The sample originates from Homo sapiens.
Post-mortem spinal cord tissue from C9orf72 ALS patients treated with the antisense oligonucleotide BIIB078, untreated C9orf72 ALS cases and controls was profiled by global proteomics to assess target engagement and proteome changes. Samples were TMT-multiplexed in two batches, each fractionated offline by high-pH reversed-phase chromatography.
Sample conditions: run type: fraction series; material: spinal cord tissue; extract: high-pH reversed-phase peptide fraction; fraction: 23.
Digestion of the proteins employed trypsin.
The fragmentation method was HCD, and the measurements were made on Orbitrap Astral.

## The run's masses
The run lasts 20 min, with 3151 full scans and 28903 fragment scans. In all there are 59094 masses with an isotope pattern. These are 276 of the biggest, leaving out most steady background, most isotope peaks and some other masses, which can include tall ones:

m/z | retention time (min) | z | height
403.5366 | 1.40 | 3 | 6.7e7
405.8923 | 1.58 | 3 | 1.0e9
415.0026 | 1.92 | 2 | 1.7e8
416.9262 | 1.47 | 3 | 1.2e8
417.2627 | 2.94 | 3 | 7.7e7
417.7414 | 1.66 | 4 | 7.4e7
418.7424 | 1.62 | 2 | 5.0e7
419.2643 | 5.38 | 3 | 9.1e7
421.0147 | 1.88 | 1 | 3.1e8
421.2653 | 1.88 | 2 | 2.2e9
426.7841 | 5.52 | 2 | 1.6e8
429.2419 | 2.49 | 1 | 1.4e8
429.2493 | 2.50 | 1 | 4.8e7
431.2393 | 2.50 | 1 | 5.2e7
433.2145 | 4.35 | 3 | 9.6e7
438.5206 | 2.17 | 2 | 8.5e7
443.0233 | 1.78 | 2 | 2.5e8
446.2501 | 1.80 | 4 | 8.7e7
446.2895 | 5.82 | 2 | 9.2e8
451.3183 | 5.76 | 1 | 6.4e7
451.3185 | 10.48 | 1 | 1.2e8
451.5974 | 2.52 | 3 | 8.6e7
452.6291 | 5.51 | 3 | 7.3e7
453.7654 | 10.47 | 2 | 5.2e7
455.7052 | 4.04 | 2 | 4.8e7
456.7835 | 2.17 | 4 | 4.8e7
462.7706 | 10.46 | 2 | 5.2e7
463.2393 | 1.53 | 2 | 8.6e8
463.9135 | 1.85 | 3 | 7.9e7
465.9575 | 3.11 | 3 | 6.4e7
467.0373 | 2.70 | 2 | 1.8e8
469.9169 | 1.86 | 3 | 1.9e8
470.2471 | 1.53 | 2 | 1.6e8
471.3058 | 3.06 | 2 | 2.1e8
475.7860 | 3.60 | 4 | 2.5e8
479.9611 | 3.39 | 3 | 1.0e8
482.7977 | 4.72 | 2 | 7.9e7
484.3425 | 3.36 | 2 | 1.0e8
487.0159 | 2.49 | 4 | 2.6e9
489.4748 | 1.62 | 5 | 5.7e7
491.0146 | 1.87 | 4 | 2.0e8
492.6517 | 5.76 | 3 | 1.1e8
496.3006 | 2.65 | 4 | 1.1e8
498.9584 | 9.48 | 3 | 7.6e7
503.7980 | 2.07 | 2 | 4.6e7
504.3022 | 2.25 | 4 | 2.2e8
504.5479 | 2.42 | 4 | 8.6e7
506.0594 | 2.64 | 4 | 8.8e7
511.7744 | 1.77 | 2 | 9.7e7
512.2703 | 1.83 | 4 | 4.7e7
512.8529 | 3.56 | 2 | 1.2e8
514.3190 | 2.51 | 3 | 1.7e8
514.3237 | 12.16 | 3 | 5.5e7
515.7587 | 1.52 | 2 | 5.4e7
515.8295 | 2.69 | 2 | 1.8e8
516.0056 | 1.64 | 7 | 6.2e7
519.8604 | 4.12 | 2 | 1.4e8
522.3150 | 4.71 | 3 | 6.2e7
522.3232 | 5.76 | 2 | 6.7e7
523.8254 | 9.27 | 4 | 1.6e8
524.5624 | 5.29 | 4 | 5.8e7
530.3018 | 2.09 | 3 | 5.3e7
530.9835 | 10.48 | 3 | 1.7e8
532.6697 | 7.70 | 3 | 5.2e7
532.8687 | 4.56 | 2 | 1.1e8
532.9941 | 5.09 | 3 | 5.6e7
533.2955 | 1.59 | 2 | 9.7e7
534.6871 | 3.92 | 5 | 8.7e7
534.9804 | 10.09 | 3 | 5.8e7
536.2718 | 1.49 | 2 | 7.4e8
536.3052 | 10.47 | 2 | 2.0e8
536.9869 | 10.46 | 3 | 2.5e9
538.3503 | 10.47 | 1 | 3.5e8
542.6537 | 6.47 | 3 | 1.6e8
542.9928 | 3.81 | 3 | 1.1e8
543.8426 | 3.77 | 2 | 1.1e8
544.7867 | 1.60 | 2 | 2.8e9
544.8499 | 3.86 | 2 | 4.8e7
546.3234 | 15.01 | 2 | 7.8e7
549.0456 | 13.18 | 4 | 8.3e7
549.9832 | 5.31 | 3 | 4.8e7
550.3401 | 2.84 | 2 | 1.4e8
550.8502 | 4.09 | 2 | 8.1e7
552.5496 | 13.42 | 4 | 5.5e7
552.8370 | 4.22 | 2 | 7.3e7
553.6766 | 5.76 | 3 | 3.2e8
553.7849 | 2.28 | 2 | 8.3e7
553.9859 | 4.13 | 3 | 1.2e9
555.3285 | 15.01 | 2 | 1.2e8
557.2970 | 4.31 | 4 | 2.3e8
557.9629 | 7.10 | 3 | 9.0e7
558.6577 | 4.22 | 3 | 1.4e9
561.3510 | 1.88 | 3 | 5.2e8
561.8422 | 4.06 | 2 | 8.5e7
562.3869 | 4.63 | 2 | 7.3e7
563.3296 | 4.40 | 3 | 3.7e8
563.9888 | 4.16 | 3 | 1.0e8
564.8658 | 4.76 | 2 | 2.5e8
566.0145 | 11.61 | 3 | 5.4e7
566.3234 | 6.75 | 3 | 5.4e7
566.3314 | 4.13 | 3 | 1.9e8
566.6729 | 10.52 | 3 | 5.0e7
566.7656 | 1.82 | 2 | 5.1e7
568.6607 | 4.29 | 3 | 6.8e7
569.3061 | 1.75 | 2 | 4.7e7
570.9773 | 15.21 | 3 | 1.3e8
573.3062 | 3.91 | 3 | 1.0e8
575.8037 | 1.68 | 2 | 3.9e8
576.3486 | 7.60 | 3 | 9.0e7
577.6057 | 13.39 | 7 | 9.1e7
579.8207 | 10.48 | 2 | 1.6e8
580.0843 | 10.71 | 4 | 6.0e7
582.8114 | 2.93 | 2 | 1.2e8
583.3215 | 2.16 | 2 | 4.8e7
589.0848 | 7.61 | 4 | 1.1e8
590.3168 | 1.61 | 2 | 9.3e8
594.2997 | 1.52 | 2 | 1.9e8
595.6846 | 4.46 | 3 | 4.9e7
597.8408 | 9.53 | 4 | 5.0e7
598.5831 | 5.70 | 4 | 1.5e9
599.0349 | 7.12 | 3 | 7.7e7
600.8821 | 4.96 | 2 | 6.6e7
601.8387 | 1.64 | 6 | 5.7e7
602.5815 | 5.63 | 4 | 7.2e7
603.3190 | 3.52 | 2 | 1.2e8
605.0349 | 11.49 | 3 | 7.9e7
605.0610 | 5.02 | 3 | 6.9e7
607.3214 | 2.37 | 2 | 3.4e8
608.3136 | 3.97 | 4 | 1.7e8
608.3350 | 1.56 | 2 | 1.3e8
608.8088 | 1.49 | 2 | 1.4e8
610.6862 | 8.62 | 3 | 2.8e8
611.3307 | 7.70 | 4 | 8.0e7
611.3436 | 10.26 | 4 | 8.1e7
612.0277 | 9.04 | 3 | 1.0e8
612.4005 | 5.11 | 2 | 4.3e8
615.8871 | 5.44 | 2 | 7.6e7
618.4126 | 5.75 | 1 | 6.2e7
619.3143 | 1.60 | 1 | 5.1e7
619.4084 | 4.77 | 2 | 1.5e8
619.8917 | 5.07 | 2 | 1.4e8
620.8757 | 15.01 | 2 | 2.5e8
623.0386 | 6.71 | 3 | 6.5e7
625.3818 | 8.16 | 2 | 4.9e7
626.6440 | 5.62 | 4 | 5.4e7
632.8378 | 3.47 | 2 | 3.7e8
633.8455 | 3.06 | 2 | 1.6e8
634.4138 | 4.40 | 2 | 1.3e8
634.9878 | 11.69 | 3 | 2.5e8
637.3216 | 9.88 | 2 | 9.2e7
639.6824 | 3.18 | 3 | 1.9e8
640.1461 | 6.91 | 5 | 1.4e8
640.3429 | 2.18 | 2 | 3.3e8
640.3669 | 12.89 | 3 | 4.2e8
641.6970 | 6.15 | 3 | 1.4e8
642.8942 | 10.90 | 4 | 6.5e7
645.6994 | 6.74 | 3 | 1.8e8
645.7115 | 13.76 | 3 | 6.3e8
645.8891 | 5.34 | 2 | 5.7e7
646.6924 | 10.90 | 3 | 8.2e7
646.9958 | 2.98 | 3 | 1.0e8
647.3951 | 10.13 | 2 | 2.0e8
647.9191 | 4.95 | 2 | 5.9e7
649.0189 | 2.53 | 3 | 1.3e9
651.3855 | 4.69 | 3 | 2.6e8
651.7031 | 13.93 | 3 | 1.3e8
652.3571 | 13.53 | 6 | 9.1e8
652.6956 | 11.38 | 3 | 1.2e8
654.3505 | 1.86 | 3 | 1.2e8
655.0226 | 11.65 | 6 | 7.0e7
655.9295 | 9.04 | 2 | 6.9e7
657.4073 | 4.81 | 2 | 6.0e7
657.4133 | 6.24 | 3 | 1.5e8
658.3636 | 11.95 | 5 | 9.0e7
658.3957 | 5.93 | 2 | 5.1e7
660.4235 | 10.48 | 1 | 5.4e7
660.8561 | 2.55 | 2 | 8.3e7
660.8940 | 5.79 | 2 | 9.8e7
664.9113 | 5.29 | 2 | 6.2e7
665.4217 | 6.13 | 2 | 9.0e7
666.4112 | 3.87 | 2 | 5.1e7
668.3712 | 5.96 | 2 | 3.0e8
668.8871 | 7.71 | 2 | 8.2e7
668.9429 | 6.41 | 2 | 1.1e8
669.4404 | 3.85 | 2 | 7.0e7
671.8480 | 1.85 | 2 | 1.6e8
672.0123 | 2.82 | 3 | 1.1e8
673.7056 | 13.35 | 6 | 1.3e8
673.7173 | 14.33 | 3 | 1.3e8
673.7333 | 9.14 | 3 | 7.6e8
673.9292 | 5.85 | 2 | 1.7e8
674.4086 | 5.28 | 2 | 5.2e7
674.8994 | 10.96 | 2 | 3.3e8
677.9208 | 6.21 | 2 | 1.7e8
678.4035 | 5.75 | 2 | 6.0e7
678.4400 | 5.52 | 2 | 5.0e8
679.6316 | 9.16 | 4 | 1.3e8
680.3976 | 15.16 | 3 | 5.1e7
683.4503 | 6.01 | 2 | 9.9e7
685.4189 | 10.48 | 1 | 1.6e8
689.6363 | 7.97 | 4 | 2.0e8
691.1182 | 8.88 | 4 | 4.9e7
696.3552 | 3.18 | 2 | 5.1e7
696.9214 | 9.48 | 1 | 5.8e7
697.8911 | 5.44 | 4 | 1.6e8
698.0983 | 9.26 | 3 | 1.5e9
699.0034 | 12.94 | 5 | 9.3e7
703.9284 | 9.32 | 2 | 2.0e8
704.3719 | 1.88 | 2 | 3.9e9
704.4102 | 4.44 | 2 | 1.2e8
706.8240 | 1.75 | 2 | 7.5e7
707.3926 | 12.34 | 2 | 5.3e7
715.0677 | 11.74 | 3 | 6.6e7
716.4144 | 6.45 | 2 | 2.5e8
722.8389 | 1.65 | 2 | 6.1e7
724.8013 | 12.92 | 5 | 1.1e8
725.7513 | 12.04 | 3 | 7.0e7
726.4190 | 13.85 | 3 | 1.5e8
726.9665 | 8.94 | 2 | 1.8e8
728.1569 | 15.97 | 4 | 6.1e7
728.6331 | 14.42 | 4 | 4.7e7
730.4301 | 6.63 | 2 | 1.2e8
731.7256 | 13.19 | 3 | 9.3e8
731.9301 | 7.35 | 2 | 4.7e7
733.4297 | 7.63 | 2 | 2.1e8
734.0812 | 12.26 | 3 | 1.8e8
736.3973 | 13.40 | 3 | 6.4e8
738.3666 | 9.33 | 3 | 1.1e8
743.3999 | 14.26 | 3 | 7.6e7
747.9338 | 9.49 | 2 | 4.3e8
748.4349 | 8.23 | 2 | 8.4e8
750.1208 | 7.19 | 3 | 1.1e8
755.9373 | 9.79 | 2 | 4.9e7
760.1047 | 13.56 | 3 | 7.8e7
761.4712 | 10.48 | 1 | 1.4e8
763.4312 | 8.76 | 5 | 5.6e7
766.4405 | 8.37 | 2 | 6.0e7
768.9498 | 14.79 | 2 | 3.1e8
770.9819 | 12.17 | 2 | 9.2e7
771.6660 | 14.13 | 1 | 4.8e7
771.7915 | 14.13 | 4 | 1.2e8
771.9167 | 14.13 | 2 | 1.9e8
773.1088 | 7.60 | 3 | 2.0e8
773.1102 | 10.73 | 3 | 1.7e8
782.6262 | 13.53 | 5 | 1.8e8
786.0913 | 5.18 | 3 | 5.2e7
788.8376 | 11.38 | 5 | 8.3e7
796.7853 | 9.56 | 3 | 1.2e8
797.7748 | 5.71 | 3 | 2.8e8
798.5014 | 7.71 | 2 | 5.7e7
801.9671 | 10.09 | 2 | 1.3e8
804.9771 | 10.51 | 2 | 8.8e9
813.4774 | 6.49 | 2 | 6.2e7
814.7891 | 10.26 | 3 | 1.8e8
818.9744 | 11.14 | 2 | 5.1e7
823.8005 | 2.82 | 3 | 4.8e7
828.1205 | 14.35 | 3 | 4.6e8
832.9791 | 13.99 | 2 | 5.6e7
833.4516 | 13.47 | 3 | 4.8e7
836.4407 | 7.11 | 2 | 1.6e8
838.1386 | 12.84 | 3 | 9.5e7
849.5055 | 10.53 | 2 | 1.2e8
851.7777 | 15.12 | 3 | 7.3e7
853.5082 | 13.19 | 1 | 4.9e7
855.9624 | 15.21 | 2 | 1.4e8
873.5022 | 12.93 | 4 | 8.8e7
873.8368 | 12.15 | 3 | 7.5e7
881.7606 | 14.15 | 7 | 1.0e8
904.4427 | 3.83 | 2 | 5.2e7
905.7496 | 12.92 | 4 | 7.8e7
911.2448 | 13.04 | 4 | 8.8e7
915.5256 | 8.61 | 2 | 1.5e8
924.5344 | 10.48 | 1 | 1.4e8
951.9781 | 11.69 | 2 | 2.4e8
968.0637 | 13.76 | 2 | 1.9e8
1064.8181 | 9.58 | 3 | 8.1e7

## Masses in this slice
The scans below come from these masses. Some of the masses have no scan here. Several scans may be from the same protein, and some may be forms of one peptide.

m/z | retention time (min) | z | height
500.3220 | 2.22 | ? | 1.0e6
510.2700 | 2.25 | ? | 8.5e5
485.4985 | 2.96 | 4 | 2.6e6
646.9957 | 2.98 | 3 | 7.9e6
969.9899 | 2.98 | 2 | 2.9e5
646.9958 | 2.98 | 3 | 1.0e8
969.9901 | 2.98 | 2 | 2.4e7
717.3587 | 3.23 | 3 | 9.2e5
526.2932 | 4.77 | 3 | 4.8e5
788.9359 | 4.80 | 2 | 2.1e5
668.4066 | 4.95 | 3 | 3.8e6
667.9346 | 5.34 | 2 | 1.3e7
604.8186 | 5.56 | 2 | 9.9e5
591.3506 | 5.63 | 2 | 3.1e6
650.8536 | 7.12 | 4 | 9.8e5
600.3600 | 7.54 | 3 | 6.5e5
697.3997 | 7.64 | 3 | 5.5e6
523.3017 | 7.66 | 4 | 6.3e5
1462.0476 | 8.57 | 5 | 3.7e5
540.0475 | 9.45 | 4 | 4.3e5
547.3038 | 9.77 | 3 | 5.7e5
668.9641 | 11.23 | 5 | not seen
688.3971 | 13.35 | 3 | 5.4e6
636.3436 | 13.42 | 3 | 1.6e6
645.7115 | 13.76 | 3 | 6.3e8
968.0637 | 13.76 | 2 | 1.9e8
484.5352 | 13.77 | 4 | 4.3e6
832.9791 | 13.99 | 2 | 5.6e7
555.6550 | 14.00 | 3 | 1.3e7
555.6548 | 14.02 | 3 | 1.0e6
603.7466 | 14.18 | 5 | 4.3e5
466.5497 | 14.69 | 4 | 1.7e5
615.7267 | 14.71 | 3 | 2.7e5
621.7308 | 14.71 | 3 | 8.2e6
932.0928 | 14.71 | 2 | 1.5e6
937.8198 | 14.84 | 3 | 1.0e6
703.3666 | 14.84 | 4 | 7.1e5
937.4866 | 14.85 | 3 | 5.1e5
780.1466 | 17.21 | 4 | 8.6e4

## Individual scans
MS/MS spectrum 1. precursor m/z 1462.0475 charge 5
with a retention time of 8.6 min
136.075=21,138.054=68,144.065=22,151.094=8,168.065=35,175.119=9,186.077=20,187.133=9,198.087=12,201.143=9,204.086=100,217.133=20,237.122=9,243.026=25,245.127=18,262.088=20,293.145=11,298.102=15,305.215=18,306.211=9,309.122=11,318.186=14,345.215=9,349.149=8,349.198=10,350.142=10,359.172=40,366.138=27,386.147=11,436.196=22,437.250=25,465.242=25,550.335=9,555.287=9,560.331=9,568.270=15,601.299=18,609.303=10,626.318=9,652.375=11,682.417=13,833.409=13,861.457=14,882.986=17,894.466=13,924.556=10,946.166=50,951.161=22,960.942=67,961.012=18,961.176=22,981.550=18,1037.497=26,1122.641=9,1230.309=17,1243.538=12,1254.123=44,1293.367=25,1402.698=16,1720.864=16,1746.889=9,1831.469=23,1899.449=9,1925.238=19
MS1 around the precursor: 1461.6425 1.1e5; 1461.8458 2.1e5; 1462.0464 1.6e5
Explained peaks: none
Suggested sequence: unknown

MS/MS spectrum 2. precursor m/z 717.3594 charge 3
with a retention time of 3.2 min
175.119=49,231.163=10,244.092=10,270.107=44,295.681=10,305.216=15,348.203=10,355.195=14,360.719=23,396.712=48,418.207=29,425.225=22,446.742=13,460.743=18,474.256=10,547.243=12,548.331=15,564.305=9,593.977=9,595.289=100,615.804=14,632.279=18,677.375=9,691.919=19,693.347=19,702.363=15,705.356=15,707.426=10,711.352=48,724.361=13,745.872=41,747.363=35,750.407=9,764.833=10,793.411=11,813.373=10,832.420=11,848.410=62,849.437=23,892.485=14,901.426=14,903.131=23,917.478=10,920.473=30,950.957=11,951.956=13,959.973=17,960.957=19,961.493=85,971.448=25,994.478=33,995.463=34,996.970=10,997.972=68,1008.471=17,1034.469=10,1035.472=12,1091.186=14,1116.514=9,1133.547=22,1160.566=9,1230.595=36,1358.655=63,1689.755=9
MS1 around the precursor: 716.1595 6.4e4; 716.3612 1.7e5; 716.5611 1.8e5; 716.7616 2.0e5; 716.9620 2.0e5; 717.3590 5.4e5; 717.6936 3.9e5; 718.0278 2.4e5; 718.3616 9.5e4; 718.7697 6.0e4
Explained peaks: y1 = 175.119; y3 = 418.207; y4 = 547.243; y6 = 747.363; y7 = 848.410; y8 = 961.493; y10 = 1133.547; y11 = 1230.595; y11++ = 615.804; y13 = 1358.655; y16 = 1689.755; b1++ = 231.163; b2++ = 295.681; b4++ = 396.712; b5 = 849.437; b5++ = 425.225; b6 = 920.473; b6++ = 460.743; b9++ = 595.289; b11++ = 702.363; b12++ = 745.872; y10-NH3 = 1116.514; b5-NH3 = 832.420; b11-H2O++ = 693.347; b13-H2O++ = 793.411; a6 = 892.485; precursor-H2O+++ = 711.352; int EN = 244.092; int PGD = 270.107; cleaved tag = 305.216
Suggested sequence: (tmtpro)-RESDGAPGDLTSLENER
Probability: 0.99
Other contenders: none found
Protein: Sorbin and SH3 domain-containing protein 1 (SORBS1, Q9BX66)

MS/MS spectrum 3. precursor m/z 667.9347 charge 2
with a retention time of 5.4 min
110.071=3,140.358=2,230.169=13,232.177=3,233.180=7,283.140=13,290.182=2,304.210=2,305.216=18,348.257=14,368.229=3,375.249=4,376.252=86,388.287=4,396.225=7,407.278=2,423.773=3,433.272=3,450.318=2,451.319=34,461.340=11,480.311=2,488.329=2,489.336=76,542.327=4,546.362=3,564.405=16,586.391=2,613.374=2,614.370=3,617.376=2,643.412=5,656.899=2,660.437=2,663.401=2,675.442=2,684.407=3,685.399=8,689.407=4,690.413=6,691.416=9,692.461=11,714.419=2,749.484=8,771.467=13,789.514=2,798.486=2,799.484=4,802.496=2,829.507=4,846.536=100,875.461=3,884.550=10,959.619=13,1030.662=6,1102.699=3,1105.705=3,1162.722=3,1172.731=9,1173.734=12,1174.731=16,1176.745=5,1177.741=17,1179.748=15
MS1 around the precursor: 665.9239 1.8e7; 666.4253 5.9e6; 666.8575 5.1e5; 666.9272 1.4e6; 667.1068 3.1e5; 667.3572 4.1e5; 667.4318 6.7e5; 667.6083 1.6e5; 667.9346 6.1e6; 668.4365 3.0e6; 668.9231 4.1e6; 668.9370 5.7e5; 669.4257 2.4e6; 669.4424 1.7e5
Explained peaks: y1 = 451.319; y2 = 564.405; y3 = 692.461; y4 = 749.484; y4++ = 375.249; y5 = 846.536; y5++ = 423.773; y6 = 959.619; y6++ = 480.311; b1 = 376.252; b2 = 489.336; b3 = 586.391; b4 = 643.412; b5 = 771.467; b6 = 884.550; y3-NH3 = 675.442; y5-NH3 = 829.507; a1 = 348.257; a2 = 461.340; int PGQ = 283.140; int LPGQ = 396.225; cleaved tag = 305.216
Suggested sequence: (tmtpro)-ALPGQLK(tmtpro)
Probability: 0.75
Other contenders: none found

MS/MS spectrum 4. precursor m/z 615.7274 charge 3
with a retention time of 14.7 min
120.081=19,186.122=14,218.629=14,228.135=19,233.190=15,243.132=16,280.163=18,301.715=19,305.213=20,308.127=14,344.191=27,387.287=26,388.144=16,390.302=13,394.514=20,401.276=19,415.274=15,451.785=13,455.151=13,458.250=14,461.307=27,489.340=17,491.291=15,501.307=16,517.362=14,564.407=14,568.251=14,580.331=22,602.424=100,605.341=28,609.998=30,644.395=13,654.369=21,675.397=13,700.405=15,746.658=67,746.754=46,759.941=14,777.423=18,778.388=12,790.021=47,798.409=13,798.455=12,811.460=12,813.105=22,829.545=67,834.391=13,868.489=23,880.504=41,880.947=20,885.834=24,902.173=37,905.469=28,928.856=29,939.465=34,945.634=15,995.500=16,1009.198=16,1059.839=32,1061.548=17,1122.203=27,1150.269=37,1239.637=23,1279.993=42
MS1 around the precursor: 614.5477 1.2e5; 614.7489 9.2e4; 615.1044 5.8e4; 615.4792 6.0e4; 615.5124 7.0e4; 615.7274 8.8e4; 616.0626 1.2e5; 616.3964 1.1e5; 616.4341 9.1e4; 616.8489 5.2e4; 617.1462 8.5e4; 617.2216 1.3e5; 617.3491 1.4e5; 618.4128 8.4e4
Explained peaks: none
Suggested sequence: unidentified

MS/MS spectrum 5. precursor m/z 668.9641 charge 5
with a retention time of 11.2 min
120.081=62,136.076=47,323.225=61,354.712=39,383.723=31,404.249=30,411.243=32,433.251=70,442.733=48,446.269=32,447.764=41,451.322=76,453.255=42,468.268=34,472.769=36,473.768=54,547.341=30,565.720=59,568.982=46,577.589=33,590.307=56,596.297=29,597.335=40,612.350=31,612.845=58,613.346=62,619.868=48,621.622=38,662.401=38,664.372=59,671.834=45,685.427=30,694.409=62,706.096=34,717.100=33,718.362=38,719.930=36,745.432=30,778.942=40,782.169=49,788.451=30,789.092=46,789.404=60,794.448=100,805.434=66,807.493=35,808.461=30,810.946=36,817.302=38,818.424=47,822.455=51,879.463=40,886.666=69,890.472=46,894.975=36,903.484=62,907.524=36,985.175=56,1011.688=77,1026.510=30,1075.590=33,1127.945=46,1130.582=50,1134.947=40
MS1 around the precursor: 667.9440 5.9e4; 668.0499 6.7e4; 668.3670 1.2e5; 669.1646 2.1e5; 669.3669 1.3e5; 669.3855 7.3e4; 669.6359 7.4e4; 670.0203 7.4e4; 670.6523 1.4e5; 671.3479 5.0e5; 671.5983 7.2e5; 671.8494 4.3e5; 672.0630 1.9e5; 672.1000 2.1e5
Explained peaks: y1 = 451.322; y3 = 685.427; y13++ = 903.484; b2 = 547.341; b3 = 694.409; b4 = 807.493; y13-NH3++ = 894.975; imm(F) = 120.081
Suggested sequence: (tmtpro)-EIFISNITQANPGIVTC(cam)LENHPHK(tmtpro)
Probability: 0.90
Other contenders: none found
Protein: Ubiquitin-like modifier-activating enzyme 6 (UBA6, A0AVT1)

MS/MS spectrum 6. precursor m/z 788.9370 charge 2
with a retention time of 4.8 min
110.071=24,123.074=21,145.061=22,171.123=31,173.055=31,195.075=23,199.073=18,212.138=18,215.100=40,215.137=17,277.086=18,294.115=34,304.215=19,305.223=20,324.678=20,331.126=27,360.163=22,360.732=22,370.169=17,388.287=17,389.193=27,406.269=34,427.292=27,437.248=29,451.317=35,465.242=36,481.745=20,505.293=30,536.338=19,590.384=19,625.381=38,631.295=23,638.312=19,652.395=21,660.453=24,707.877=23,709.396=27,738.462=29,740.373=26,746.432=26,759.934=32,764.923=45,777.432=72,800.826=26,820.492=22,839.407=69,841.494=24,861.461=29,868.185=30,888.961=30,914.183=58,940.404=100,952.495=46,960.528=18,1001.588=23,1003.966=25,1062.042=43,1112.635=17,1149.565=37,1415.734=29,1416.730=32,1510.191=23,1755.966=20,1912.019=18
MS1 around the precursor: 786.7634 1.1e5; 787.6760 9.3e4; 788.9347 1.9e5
Explained peaks: y1 = 451.317; y3 = 625.381; y4 = 738.462; y8 = 1112.635; b1 = 465.242; b5 = 839.407; b6 = 952.495; y4-H2O++ = 360.732; a1 = 437.248
Suggested sequence: (tmtpro)-C(cam)AMTALSSK(tmtpro)
Probability: 0.95
Other contenders: none found
Protein: T-complex protein 1 subunit eta (CCT7, Q99832)

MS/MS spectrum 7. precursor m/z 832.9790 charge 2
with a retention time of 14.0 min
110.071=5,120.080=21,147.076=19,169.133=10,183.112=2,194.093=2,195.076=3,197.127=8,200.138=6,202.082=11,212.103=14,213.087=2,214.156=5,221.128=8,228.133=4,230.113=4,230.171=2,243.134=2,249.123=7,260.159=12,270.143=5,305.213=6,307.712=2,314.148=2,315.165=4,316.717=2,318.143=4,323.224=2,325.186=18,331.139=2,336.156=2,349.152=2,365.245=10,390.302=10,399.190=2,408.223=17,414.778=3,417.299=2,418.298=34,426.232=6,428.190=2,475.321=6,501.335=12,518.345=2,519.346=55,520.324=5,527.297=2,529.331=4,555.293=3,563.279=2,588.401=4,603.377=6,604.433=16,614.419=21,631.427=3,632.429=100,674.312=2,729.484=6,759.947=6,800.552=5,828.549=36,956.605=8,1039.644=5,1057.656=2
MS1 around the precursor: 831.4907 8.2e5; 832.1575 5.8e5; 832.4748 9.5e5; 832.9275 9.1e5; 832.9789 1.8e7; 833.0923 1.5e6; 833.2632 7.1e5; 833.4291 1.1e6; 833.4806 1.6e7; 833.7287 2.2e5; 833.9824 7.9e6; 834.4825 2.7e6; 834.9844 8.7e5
Explained peaks: y1 = 147.076; y2 = 260.159; b1 = 418.298; b2 = 519.346; b3 = 632.429; b4 = 729.484; b5 = 828.549; b6 = 956.605; b7 = 1057.656; y2-NH3 = 243.134; b2-H2O = 501.335; b3-H2O = 614.419; b7-H2O = 1039.644; a1 = 390.302; a3 = 604.433; a5 = 800.552; int PV-CO = 169.133; int PV = 197.127; int VQ-CO = 200.138; int SN = 202.082; int QT-H2O = 212.103; int TF-CO = 221.128; int VQ = 228.133; int QT = 230.113; int TF = 249.123; int SNL = 315.165; int TFS-H2O = 318.143; int PVQ = 325.186; int FSN-H2O = 331.139; int TFS = 336.156; int FSN = 349.152; int PVQT = 426.232; imm(F) = 120.080; cleaved tag = 305.213
Suggested sequence: (tmtpro)-ITIPVQTFSNLQ
Probability: 0.99
Other contenders: none found
Protein: Glial fibrillary acidic protein (GFAP, P14136)

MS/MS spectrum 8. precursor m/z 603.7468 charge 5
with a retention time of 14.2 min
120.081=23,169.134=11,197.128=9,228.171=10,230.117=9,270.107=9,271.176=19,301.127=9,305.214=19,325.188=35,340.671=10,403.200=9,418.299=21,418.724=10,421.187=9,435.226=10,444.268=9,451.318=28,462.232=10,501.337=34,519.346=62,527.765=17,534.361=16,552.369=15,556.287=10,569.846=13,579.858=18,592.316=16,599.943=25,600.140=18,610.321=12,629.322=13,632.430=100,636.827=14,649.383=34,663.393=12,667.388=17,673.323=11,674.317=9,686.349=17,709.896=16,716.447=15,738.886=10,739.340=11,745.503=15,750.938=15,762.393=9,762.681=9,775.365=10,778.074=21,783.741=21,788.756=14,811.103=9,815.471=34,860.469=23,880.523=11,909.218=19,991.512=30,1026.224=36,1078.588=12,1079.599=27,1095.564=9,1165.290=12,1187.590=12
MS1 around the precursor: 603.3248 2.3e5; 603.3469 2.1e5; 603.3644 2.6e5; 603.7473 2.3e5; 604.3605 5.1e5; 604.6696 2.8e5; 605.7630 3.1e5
Explained peaks: y1 = 451.318; y2 = 552.369; y3 = 667.388; b1 = 418.299; b2 = 519.346; b3 = 632.430; y2-H2O = 534.361; y3-H2O = 649.383; y7-H2O = 1079.599; b2-H2O = 501.337; precursor-H2O^5 = 599.943; precursor-NH3^5 = 600.140; int PVQ = 325.188; imm(F) = 120.081; cleaved tag = 305.214
Suggested sequence: (tmtpro)-ITIPVQTFSN(deam)LQIRETSLDTK(tmtpro) with an M+1 precursor
Probability: 0.45
Other contenders: (tmtpro)-ITIPVQ(deam)TFSNLQIRETSLDTK(tmtpro) with an M+1 precursor 0.15; (tmtpro)-ITIPVQTFSNLQ(deam)IRETSLDTK(tmtpro) with an M+1 precursor 0.10
Protein: Glial fibrillary acidic protein (GFAP, P14136), if the peptide is right

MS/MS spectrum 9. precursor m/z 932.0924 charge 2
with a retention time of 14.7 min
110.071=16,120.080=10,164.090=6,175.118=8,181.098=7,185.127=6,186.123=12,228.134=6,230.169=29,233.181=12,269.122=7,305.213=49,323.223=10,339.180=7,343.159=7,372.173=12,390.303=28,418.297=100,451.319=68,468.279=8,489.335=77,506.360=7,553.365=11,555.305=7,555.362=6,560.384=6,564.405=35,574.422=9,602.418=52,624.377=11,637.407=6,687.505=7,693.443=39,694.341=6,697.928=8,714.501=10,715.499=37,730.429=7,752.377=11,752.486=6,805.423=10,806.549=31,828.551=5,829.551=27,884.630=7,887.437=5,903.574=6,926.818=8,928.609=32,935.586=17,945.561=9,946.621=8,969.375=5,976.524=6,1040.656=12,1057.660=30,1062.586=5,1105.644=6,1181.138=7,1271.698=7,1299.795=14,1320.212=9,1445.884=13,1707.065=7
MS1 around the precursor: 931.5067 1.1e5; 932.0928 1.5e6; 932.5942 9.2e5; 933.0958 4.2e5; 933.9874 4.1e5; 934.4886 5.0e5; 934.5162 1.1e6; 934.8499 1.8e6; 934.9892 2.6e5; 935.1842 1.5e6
Explained peaks: y1 = 451.319; y2 = 564.405; y3 = 693.443; y5 = 935.586; y10 = 1445.884; b1 = 418.297; b2 = 489.335; b3 = 602.418; b4 = 715.499; b5 = 829.551; b6 = 928.609; b7 = 1057.660; b9 = 1299.795; a1 = 390.303; a3 = 574.422; a4 = 687.505; int AL = 185.127; int LN = 228.134; int NVE = 343.159; int ELE = 372.173; cleaved tag = 305.213
Suggested sequence: (tmtpro)-IALLNVELELK(tmtpro)
Probability: 0.99
Other contenders: none found
Protein: T-complex protein 1 subunit eta (CCT7, Q99832)

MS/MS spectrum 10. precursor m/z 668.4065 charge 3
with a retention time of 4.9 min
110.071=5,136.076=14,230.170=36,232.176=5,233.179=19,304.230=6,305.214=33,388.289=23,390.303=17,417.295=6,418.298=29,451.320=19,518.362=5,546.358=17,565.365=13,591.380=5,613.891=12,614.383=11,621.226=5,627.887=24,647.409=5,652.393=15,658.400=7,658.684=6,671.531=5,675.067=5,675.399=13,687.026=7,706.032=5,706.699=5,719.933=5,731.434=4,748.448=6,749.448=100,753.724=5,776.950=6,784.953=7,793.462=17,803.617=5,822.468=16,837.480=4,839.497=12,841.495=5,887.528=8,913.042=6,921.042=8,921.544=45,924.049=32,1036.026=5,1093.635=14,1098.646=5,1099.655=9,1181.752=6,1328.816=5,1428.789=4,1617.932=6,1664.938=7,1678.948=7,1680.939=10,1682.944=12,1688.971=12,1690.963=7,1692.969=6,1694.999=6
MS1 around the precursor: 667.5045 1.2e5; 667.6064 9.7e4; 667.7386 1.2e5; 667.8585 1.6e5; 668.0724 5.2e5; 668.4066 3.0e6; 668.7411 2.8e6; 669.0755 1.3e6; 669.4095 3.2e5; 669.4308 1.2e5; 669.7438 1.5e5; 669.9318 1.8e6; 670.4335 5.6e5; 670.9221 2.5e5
Explained peaks: y1 = 451.320; y2 = 565.365; y3 = 652.393; y4 = 749.448; y5 = 1181.752; y5++ = 591.380; y6 = 1328.816; y8++ = 793.462; b1 = 418.298; b2 = 546.358; b3 = 675.399; b4 = 822.468; b5++ = 627.887; b7++ = 719.933; b8++ = 776.950; y4-H2O = 731.434; y8-NH3++ = 784.953; a1 = 390.303; a2 = 518.362; a3 = 647.409; int QEFK(tmtpro) = 837.480; cleaved tag = 305.214
Suggested sequence: (tmtpro)-IQEFK(tmtpro)PSNK(tmtpro)
Probability: 0.99
Other contenders: none found
Protein: Ubiquitin-like modifier-activating enzyme 6 (UBA6, A0AVT1)

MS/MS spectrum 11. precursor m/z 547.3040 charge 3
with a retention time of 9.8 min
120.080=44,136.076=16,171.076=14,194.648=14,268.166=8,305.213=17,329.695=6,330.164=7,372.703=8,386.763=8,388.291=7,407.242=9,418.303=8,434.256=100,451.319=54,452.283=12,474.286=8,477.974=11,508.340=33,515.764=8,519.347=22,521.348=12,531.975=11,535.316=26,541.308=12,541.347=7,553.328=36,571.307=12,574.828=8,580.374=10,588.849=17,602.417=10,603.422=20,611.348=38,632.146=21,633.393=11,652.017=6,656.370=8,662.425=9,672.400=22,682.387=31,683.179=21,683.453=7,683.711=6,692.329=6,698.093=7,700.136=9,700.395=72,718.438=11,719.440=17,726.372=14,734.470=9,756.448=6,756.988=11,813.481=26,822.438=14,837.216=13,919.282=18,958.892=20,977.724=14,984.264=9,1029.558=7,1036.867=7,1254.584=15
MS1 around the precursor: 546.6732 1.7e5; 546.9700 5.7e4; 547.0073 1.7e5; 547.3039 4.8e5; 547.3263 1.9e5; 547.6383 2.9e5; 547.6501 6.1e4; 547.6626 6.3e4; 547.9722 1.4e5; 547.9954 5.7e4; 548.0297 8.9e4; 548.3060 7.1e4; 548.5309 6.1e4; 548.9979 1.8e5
Explained peaks: y1 = 451.319; y2 = 611.348; y3 = 726.372; b1 = 452.283; b2 = 553.328; b3 = 700.395; b4 = 813.481; b6 = 1029.558; b2-H2O = 535.316; b3-H2O = 682.387; a3 = 672.400; int ITD = 330.164; imm(F) = 120.080; cleaved tag = 305.213
Suggested sequence: (tmtpro)-FTFITDC(cam)K(tmtpro)
Probability: 0.99
Other contenders: none found
Protein: T-complex protein 1 subunit gamma (CCT3, P49368)

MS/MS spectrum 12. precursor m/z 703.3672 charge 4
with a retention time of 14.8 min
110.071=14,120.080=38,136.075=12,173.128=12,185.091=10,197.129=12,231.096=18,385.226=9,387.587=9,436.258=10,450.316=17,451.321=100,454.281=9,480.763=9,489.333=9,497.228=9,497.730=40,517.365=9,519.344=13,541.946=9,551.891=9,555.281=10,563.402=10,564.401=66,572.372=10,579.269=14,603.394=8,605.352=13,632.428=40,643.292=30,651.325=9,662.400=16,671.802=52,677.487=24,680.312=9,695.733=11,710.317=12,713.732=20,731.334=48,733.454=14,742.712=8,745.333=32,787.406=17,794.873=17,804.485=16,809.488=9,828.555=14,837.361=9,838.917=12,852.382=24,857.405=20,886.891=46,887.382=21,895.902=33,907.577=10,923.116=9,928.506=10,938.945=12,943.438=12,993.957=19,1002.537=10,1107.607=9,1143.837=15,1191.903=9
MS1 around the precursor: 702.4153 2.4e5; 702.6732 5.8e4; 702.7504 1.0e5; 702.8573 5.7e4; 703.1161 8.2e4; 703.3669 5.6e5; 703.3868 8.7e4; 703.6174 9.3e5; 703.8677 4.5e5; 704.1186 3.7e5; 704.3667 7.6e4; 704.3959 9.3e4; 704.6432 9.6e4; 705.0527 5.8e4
Explained peaks: y1 = 451.321; y2 = 564.401; y3 = 677.487; y5 = 907.577; b1 = 436.258; b3 = 710.317; b4 = 857.405; b5++ = 497.730; b6++ = 579.269; b7++ = 643.292; b8++ = 671.802; b9++ = 745.333; b10++ = 794.873; b11++ = 852.382; b12++ = 895.902; b12-H2O++ = 886.891; b12-NH3++ = 887.382; b13-H2O++ = 943.438; b14-H2O++ = 993.957; int TE = 231.096; imm(H) = 110.071; imm(F) = 120.080; imm(Y) = 136.075
Suggested sequence: (tmtpro)-MC(cam)NFHYQGFVDSITELLK(tmtpro)
Probability: 0.99
Other contenders: none found
Protein: Exocyst complex component 6B (EXOC6B, Q9Y2D4)

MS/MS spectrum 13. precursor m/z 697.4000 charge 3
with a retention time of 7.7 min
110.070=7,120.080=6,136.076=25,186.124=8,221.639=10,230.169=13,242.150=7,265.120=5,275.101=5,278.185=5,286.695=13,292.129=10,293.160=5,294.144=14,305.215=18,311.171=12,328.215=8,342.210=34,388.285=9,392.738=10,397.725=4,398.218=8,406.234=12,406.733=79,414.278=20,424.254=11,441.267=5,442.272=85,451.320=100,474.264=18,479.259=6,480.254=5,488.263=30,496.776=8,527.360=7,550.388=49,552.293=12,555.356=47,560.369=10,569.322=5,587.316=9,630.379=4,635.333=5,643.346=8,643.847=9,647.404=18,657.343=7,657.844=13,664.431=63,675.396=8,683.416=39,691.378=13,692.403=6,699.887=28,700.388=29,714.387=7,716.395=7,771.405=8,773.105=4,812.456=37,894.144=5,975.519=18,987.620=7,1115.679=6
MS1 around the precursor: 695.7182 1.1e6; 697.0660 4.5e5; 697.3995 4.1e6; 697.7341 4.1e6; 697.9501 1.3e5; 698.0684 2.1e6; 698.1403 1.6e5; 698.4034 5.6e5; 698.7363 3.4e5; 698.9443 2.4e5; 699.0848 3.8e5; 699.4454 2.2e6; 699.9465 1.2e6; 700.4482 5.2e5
Explained peaks: y1 = 451.320; y2 = 550.388; y3 = 664.431; y6 = 987.620; y7 = 1115.679; b1 = 442.272; b1++ = 221.639; b2 = 555.356; b2++ = 278.185; b3 = 683.416; b3++ = 342.210; b4 = 812.456; b4++ = 406.733; b5 = 975.519; b5++ = 488.263; b6++ = 552.293; b8++ = 657.343; y3-NH3 = 647.404; b4-H2O++ = 397.725; b4-NH3++ = 398.218; b5-H2O++ = 479.259; a1 = 414.278; a2 = 527.360; int LQ = 242.150; int YQ = 292.129; imm(H) = 110.070; imm(Y) = 136.076; cleaved tag = 305.215
Suggested sequence: (tmtpro)-HLQEYQD(-h2o)LLNVK(tmtpro)
Probability: 0.85
Other contenders: none found
Protein: Glial fibrillary acidic protein (GFAP, P14136)

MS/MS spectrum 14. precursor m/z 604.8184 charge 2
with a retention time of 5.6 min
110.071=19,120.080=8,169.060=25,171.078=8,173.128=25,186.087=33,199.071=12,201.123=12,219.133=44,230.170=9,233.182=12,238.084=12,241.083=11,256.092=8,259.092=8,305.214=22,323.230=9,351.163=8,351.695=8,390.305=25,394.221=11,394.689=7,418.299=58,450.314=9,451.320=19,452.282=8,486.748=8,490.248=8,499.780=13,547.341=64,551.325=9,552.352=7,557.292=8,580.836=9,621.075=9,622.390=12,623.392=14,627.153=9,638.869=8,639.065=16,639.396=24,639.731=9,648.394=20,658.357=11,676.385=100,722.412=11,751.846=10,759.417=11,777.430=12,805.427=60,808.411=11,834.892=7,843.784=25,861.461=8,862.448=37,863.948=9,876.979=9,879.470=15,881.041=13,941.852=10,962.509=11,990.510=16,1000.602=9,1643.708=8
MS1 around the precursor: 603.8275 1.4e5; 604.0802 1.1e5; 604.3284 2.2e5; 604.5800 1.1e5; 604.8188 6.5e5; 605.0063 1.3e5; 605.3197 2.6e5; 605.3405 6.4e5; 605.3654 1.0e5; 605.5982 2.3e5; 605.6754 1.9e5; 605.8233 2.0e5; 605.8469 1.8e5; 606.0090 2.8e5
Explained peaks: y2 = 219.133; b1 = 418.299; b2 = 547.341; b3 = 676.385; b4 = 805.427; b5 = 862.448; b6 = 990.510; y2-H2O = 201.123; a1 = 390.305; a3 = 648.394; a4 = 777.430; a6 = 962.509; int GQ = 186.087; int EE-H2O = 241.083; int EE = 259.092; cleaved tag = 305.214
Suggested sequence: (tmtpro)-LEEEGQSL
Probability: 0.98
Other contenders: none found
Protein: Glial fibrillary acidic protein (GFAP, P14136)

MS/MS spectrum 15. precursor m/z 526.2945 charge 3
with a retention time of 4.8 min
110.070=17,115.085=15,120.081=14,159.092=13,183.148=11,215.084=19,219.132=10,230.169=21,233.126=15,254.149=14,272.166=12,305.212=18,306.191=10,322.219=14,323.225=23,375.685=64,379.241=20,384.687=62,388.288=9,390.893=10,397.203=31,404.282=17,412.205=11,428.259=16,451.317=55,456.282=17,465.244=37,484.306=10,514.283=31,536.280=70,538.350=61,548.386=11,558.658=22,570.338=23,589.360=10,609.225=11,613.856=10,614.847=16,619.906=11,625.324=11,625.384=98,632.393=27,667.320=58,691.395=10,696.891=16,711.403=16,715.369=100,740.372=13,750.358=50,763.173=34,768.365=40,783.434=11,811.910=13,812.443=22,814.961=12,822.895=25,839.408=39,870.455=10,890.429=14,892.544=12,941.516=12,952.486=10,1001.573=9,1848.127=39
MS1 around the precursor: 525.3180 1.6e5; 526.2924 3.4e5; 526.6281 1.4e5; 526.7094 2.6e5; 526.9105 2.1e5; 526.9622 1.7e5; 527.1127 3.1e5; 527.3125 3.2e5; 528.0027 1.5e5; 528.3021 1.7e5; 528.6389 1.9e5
Same neutral mass as scan 6, in a different charge state and at about the same time. The peaks in common include that scan's b1, b5, b6, y1 and y3.
Explained peaks: y1 = 451.317; y2 = 538.350; y3 = 625.384; b1 = 465.244; b2 = 536.280; b3 = 667.320; b4 = 768.365; b5 = 839.408; b6 = 952.486; y6-H2O = 892.544; b4-H2O = 750.358; a4 = 740.372; cleaved tag = 305.212
Suggested sequence: (tmtpro)-C(cam)AMTALSSK(tmtpro)
Probability: 0.99
Other contenders: none found
Protein: T-complex protein 1 subunit eta (CCT7, Q99832)

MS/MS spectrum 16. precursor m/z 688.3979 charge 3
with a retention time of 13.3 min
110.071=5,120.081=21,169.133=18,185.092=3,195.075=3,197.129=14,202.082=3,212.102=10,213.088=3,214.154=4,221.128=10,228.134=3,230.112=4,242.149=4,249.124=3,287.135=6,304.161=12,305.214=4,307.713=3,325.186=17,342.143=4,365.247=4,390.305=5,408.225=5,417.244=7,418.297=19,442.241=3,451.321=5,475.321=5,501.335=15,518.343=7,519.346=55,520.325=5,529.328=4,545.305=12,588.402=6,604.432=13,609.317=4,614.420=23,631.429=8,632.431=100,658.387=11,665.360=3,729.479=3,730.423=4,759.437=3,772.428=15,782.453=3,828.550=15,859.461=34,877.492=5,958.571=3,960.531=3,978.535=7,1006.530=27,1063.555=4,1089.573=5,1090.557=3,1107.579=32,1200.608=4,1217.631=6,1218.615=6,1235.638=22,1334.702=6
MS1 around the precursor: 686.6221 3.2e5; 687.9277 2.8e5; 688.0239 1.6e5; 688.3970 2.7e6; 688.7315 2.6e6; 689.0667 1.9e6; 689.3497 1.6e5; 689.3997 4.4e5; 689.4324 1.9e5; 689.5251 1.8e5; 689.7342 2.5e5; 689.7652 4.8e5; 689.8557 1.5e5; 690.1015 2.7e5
Compared with scan 7, this peptide measures about 398.23 Da heavier. The peaks in common include scan 7's b1, b2, b3, b4 and b5. Moved by the same mass: that scan's y1 to 545.305 (y4 here), y2 to 658.387 (y5 here).
Explained peaks: y2 = 304.161; y3 = 417.244; y4 = 545.305; y5 = 658.387; y6 = 772.428; y7 = 859.461; y8 = 1006.530; y9 = 1107.579; y10 = 1235.638; y11 = 1334.702; b1 = 418.297; b2 = 519.346; b3 = 632.431; b4 = 729.479; b5 = 828.550; b14++ = 958.571; y2-NH3 = 287.135; y9-H2O = 1089.573; y9-NH3 = 1090.557; y10-H2O = 1217.631; y10-NH3 = 1218.615; y10-H2O++ = 609.317; b2-H2O = 501.335; b3-H2O = 614.420; a1 = 390.305; a3 = 604.432; int PV-CO = 169.133; int PV = 197.129; int SN = 202.082; int QT-H2O = 212.102; int LQ-CO = 214.154; int TF-CO = 221.128; int VQ = 228.134; int QT = 230.112; int LQ = 242.149; int TF = 249.124; int PVQ = 325.186; imm(F) = 120.081; cleaved tag = 305.214
Suggested sequence: (tmtpro)-ITIPVQTFSNLQIRE
Probability: 0.99
Other contenders: none found
Protein: Glial fibrillary acidic protein (GFAP, P14136)

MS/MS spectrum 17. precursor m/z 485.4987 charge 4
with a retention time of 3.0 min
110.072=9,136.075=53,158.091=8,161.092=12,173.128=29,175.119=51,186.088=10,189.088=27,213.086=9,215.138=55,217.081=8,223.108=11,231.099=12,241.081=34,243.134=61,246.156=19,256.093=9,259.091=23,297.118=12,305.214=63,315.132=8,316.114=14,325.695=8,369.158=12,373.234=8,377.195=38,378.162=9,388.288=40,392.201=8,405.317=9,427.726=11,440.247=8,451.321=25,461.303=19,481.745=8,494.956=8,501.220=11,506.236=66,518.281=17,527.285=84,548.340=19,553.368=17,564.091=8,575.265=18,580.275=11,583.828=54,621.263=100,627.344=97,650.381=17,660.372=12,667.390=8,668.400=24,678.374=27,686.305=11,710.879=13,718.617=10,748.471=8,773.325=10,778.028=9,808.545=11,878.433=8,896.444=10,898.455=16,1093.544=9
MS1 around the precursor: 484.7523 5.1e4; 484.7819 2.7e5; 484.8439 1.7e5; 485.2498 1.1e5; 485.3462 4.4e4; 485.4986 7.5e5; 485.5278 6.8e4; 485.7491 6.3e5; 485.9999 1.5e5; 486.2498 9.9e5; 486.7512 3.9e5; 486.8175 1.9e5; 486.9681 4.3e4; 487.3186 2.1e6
Explained peaks: y1 = 175.119; y2 = 246.156; y3 = 377.195; y4 = 506.236; y5 = 621.263; y6++ = 527.285; y7++ = 583.828; y8++ = 627.344; b2 = 243.134; b4 = 501.220; b6 = 686.305; b7 = 773.325; y1-NH3 = 158.091; y6-H2O++ = 518.281; y10-H2O++ = 710.879; a2 = 215.138; int GQ = 186.088; int EE-CO = 231.099; int EE-H2O = 241.081; int EE = 259.091; int EGQ-H2O = 297.118; int EGQ = 315.132; int EEG = 316.114; cleaved tag = 305.214
Suggested sequence: LEEEGQSLK(tmtpro)DEMAR
Probability: 0.99
Other contenders: none found
Protein: Glial fibrillary acidic protein (GFAP, P14136)

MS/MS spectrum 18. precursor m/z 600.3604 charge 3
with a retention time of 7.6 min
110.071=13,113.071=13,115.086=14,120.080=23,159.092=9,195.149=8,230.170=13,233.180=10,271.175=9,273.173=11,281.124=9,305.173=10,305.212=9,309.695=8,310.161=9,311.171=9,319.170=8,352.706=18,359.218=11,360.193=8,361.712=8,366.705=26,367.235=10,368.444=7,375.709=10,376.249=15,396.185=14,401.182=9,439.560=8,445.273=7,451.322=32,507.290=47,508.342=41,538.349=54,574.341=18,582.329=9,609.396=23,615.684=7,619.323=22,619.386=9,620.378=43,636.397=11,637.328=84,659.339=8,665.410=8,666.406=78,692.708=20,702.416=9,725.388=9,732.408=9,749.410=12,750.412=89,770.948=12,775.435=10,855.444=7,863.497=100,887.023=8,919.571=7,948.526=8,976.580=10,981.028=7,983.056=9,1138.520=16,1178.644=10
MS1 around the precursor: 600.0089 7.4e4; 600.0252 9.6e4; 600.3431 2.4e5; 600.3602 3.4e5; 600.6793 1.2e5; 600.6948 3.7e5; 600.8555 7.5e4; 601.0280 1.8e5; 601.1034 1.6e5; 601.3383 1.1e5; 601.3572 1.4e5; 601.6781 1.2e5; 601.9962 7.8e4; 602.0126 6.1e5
Explained peaks: y1 = 451.322; y2 = 538.349; y3 = 609.396; y4 = 666.406; b1 = 376.249; b3 = 637.328; b4 = 750.412; b5 = 863.497; b6 = 976.580; b3-H2O = 619.323; b4-H2O = 732.408; cleaved tag = 305.212
Suggested sequence: (tmtpro)-AC(cam)TILLRGASK(tmtpro) with an M+1 precursor
Probability: 0.90
Other contenders: none found
Protein: T-complex protein 1 subunit gamma (CCT3, P49368)

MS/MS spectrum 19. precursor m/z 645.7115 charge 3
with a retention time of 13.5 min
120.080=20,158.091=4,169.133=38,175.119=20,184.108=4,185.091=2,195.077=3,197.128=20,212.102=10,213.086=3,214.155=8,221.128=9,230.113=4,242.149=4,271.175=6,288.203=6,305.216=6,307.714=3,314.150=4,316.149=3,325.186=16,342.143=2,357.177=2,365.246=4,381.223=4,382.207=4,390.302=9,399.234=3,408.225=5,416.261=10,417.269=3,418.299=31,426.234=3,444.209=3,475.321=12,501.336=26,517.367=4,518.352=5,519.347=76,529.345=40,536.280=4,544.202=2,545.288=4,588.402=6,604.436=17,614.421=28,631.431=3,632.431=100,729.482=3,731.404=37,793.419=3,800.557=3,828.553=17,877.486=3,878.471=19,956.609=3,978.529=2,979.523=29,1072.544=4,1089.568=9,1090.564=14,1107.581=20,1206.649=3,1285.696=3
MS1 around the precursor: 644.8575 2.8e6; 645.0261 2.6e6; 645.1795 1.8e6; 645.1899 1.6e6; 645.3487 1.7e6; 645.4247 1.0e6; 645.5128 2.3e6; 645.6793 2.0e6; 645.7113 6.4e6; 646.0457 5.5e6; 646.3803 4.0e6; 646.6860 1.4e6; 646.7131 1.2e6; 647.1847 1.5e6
Compared with scan 16, the neutral mass is about 128.06 Da lighter. Shared peaks include that scan's b1, b2, b3, b4 and b5. Moved by the same mass: scan 16's y7 to 731.404 (y6 here), y8 to 878.471 (y7 here), y9 to 979.523 (y8 here), y10 to 1107.581 (y9 here), y11 to 1206.649 (y10 here).
Explained peaks: y1 = 175.119; y2 = 288.203; y3 = 416.261; y4 = 529.345; y6 = 731.404; y7 = 878.471; y8 = 979.523; y9 = 1107.581; y10 = 1206.649; b1 = 418.299; b2 = 519.347; b3 = 632.431; b4 = 729.482; b5 = 828.553; b6 = 956.609; y1-NH3 = 158.091; y2-NH3 = 271.175; y3-NH3 = 399.234; y9-H2O = 1089.568; y9-H2O++ = 545.288; y11-H2O = 1285.696; b2-H2O = 501.336; b3-H2O = 614.421; a1 = 390.302; a3 = 604.436; a5 = 800.557; int PV-CO = 169.133; int PV = 197.128; int QT-H2O = 212.102; int LQ-CO = 214.155; int QT = 230.113; int LQ = 242.149; int SN(deam)L = 316.149; int PVQ = 325.186; int N(deam)LQ = 357.177; int PVQT = 426.234; int SN(deam)LQ = 444.209; imm(F) = 120.080; cleaved tag = 305.216
Suggested sequence: (tmtpro)-ITIPVQTFSN(deam)LQIR
Probability: 0.99
Other contenders: none found
Protein: Glial fibrillary acidic protein (GFAP, P14136)

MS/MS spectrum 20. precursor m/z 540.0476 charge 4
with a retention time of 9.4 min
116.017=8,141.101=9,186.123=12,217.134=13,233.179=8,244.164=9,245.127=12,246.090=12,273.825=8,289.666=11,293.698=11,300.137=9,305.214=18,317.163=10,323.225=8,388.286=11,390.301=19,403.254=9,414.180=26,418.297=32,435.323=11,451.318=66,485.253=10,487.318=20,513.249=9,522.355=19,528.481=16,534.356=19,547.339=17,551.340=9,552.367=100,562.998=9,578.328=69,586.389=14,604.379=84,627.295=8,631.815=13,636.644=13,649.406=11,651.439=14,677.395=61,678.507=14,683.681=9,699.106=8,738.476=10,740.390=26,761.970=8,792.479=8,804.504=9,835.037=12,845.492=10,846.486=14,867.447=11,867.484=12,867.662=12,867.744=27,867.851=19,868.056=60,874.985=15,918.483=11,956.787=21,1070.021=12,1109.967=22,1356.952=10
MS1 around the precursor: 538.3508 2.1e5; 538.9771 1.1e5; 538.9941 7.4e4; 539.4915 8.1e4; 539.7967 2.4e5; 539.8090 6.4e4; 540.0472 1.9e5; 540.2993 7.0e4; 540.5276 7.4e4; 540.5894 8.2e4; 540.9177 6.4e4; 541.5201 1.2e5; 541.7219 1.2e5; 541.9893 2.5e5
Explained peaks: y1 = 451.318; y2 = 552.367; y3 = 651.439; y4 = 738.476; y11++ = 740.390; b1 = 418.297; b2 = 578.328; b3 = 677.395; b5 = 845.492; y2-H2O = 534.356; a1 = 390.301; a3 = 649.406; int PAM = 300.137; int PAMN = 414.180; int PAMNV = 513.249; int PAMNVN = 627.295; cleaved tag = 305.214
Suggested sequence: (tmtpro)-LC(cam)VPAMNVNDSVTK(tmtpro) with an M+1 precursor
Probability: 0.99
Other contenders: none found
Protein: S-adenosylhomocysteine hydrolase-like protein 1 (AHCYL1, O43865) (or a close relative)

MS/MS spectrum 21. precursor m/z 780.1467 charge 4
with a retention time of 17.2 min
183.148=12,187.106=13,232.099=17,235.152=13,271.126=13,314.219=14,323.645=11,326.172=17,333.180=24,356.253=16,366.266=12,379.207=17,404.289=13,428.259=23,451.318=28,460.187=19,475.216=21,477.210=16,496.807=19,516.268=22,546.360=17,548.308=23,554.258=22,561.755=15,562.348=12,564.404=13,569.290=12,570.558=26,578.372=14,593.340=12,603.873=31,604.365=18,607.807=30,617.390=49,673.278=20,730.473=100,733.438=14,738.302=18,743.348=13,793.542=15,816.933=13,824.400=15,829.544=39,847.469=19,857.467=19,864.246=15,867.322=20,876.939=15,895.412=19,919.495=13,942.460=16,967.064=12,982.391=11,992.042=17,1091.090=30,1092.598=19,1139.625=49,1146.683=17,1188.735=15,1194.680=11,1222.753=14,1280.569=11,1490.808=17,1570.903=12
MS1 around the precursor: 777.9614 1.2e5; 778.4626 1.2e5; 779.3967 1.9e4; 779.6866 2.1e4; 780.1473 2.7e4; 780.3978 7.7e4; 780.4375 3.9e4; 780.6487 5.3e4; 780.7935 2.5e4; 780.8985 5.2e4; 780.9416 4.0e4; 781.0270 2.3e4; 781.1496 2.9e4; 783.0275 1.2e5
Explained peaks: y3 = 379.207; b3 = 546.360; b4 = 617.390; b5 = 730.473; b6 = 829.544; y4-NH3 = 477.210; y8-H2O = 982.391; b9-H2O = 1188.735; int IDP = 326.172
Suggested sequence: (tmtpro)-ALGAIVYITEIDPIC(cam)ALQAC(cam)M(ox)DGFR
Probability: 0.60
Other contenders: none found
Protein: S-adenosylhomocysteine hydrolase-like protein 1 (AHCYL1, O43865), if the peptide is right

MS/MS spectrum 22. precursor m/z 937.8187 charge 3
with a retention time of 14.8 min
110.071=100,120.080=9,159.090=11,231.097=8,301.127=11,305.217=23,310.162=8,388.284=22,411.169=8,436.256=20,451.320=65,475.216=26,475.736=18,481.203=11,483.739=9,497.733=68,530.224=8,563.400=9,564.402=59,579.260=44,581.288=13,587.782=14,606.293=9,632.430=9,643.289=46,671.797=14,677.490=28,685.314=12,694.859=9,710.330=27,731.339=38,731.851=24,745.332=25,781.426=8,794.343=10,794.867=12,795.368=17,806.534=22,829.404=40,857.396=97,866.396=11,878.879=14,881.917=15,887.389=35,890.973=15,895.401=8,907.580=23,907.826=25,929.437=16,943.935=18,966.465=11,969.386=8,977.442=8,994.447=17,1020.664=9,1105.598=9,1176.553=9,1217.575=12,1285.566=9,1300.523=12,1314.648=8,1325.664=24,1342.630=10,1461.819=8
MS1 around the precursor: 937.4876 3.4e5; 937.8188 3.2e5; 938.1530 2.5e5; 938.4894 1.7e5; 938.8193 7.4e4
Explained peaks: y1 = 451.320; y2 = 564.402; y3 = 677.490; y4 = 806.534; y5 = 907.580; y6 = 1020.664; b1 = 436.256; b3 = 710.330; b4 = 857.396; b5 = 994.447; b5++ = 497.733; b6++ = 579.260; b7 = 1285.566; b7++ = 643.289; b8++ = 671.797; b9++ = 745.332; b10++ = 794.867; b5-NH3 = 977.442; b12-NH3++ = 887.389; b13-NH3++ = 943.935; a4 = 829.404; a5 = 966.465; int TE = 231.097; int HY = 301.127; imm(H) = 110.071; imm(F) = 120.080; cleaved tag = 305.217; b10++ isotope = 795.368
Suggested sequence: (tmtpro)-MC(cam)NFHYQGFVDSITELLK(tmtpro) with an M+1 precursor
Probability: 0.99
Other contenders: none found
Protein: Exocyst complex component 6B (EXOC6B, Q9Y2D4)

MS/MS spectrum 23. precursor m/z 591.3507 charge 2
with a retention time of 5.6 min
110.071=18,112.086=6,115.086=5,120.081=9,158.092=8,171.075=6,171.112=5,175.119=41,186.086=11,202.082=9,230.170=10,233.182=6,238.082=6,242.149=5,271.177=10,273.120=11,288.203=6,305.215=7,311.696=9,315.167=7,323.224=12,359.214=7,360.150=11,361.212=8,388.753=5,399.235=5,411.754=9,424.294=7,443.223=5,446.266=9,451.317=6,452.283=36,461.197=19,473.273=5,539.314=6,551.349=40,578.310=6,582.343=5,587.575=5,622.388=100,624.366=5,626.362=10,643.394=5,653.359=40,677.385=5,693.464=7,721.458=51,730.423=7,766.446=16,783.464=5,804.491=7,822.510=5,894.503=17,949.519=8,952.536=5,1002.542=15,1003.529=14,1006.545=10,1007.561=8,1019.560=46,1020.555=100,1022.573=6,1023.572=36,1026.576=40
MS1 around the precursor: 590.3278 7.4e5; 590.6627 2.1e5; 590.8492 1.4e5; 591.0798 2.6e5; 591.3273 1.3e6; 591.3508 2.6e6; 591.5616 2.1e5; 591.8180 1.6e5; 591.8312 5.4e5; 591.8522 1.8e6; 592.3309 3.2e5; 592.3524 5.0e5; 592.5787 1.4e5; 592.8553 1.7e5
Explained peaks: y1 = 175.119; y2 = 288.203; y5 = 643.394; y6 = 730.423; b1 = 452.283; b2 = 539.314; b3 = 653.359; b4 = 766.446; b5 = 894.503; y1-NH3 = 158.092; y2-NH3 = 271.177; y3-NH3 = 399.235; y5-NH3 = 626.362; a1 = 424.294; precursor-H2O++ = 582.343; int SNL = 315.167; int SNLQ = 443.223; imm(R-NH3) = 112.086; imm(F) = 120.081; cleaved tag = 305.215
Suggested sequence: (tmtpro)-FSNLQIR
Probability: 0.99
Other contenders: none found
Protein: Glial fibrillary acidic protein (GFAP, P14136)

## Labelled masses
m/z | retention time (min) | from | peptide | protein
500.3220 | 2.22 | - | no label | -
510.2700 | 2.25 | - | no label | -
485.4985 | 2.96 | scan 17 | LEEEGQSLK(tmtpro)DEMAR | GFAP
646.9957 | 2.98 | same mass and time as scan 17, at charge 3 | LEEEGQSLK(tmtpro)DEMAR | GFAP
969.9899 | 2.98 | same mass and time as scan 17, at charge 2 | LEEEGQSLK(tmtpro)DEMAR | GFAP
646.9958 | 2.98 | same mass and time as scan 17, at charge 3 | LEEEGQSLK(tmtpro)DEMAR | GFAP
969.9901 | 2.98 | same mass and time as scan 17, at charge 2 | LEEEGQSLK(tmtpro)DEMAR | GFAP
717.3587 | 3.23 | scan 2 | (tmtpro)-RESDGAPGDLTSLENER | SORBS1
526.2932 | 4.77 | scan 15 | (tmtpro)-C(cam)AMTALSSK(tmtpro) | CCT7
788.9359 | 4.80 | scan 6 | (tmtpro)-C(cam)AMTALSSK(tmtpro) | CCT7
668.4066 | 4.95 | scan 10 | (tmtpro)-IQEFK(tmtpro)PSNK(tmtpro) | UBA6
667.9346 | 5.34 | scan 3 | (tmtpro)-ALPGQLK(tmtpro) (uncertain) | -
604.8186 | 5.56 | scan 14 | (tmtpro)-LEEEGQSL | GFAP
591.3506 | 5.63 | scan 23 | (tmtpro)-FSNLQIR | GFAP
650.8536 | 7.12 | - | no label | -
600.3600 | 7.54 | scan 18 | (tmtpro)-AC(cam)TILLRGASK(tmtpro) with an M+1 precursor | CCT3
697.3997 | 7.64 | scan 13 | (tmtpro)-HLQEYQD(-h2o)LLNVK(tmtpro) | GFAP
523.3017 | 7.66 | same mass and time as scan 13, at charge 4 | (tmtpro)-HLQEYQD(-h2o)LLNVK(tmtpro) | GFAP
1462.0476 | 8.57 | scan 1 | no label | -
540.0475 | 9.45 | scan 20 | (tmtpro)-LC(cam)VPAMNVNDSVTK(tmtpro) with an M+1 precursor | AHCYL1 (or a close relative)
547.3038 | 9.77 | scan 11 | (tmtpro)-FTFITDC(cam)K(tmtpro) | CCT3
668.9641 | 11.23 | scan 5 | (tmtpro)-EIFISNITQANPGIVTC(cam)LENHPHK(tmtpro) | UBA6
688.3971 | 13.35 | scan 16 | (tmtpro)-ITIPVQTFSNLQIRE | GFAP
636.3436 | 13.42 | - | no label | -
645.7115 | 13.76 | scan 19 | (tmtpro)-ITIPVQTFSN(deam)LQIR | GFAP
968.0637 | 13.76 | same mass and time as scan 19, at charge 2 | (tmtpro)-ITIPVQTFSN(deam)LQIR | GFAP
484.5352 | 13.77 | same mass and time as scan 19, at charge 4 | (tmtpro)-ITIPVQTFSN(deam)LQIR | GFAP
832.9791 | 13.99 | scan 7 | (tmtpro)-ITIPVQTFSNLQ | GFAP
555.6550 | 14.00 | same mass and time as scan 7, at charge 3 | (tmtpro)-ITIPVQTFSNLQ | GFAP
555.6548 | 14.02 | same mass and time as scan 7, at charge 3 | (tmtpro)-ITIPVQTFSNLQ | GFAP
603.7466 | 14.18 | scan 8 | (tmtpro)-ITIPVQTFSN(deam)LQIRETSLDTK(tmtpro) with an M+1 precursor (only a guess) | GFAP, if the peptide is right
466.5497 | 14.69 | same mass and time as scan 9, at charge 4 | (tmtpro)-IALLNVELELK(tmtpro) | CCT7
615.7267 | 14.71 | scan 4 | no label | -
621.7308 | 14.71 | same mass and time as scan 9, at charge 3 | (tmtpro)-IALLNVELELK(tmtpro) | CCT7
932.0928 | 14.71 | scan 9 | (tmtpro)-IALLNVELELK(tmtpro) | CCT7
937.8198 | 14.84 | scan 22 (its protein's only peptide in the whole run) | (tmtpro)-MC(cam)NFHYQGFVDSITELLK(tmtpro) with an M+1 precursor | EXOC6B (rests on one peptide)
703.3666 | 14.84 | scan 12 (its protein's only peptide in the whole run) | (tmtpro)-MC(cam)NFHYQGFVDSITELLK(tmtpro) | EXOC6B (rests on one peptide)
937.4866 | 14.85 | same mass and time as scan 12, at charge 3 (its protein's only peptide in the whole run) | (tmtpro)-MC(cam)NFHYQGFVDSITELLK(tmtpro) | EXOC6B (rests on one peptide)
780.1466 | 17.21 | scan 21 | (tmtpro)-ALGAIVYITEIDPIC(cam)ALQAC(cam)M(ox)DGFR (uncertain) | AHCYL1, if the peptide is right

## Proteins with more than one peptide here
- Scans 5 and 10: 2 peptides of Ubiquitin-like modifier-activating enzyme 6 (UBA6, A0AVT1). These scans cover residues 215-238 and 792-800 of its 1052 residues.
- Scans 6, 9 and 15: 2 peptides of T-complex protein 1 subunit eta (CCT7, Q99832). These scans cover residues 158-166 and 237-247 of its 543 residues.
- Scans 7, 13, 14, 16, 17, 19 and 23: 7 peptides of Glial fibrillary acidic protein (GFAP, P14136). These scans cover residues 331-356 and 377-391 of its 432 residues. Scan 8 may belong here too.
- Scans 11 and 18: 2 peptides of T-complex protein 1 subunit gamma (CCT3, P49368). These scans cover residues 360-367 and 371-381 of its 545 residues.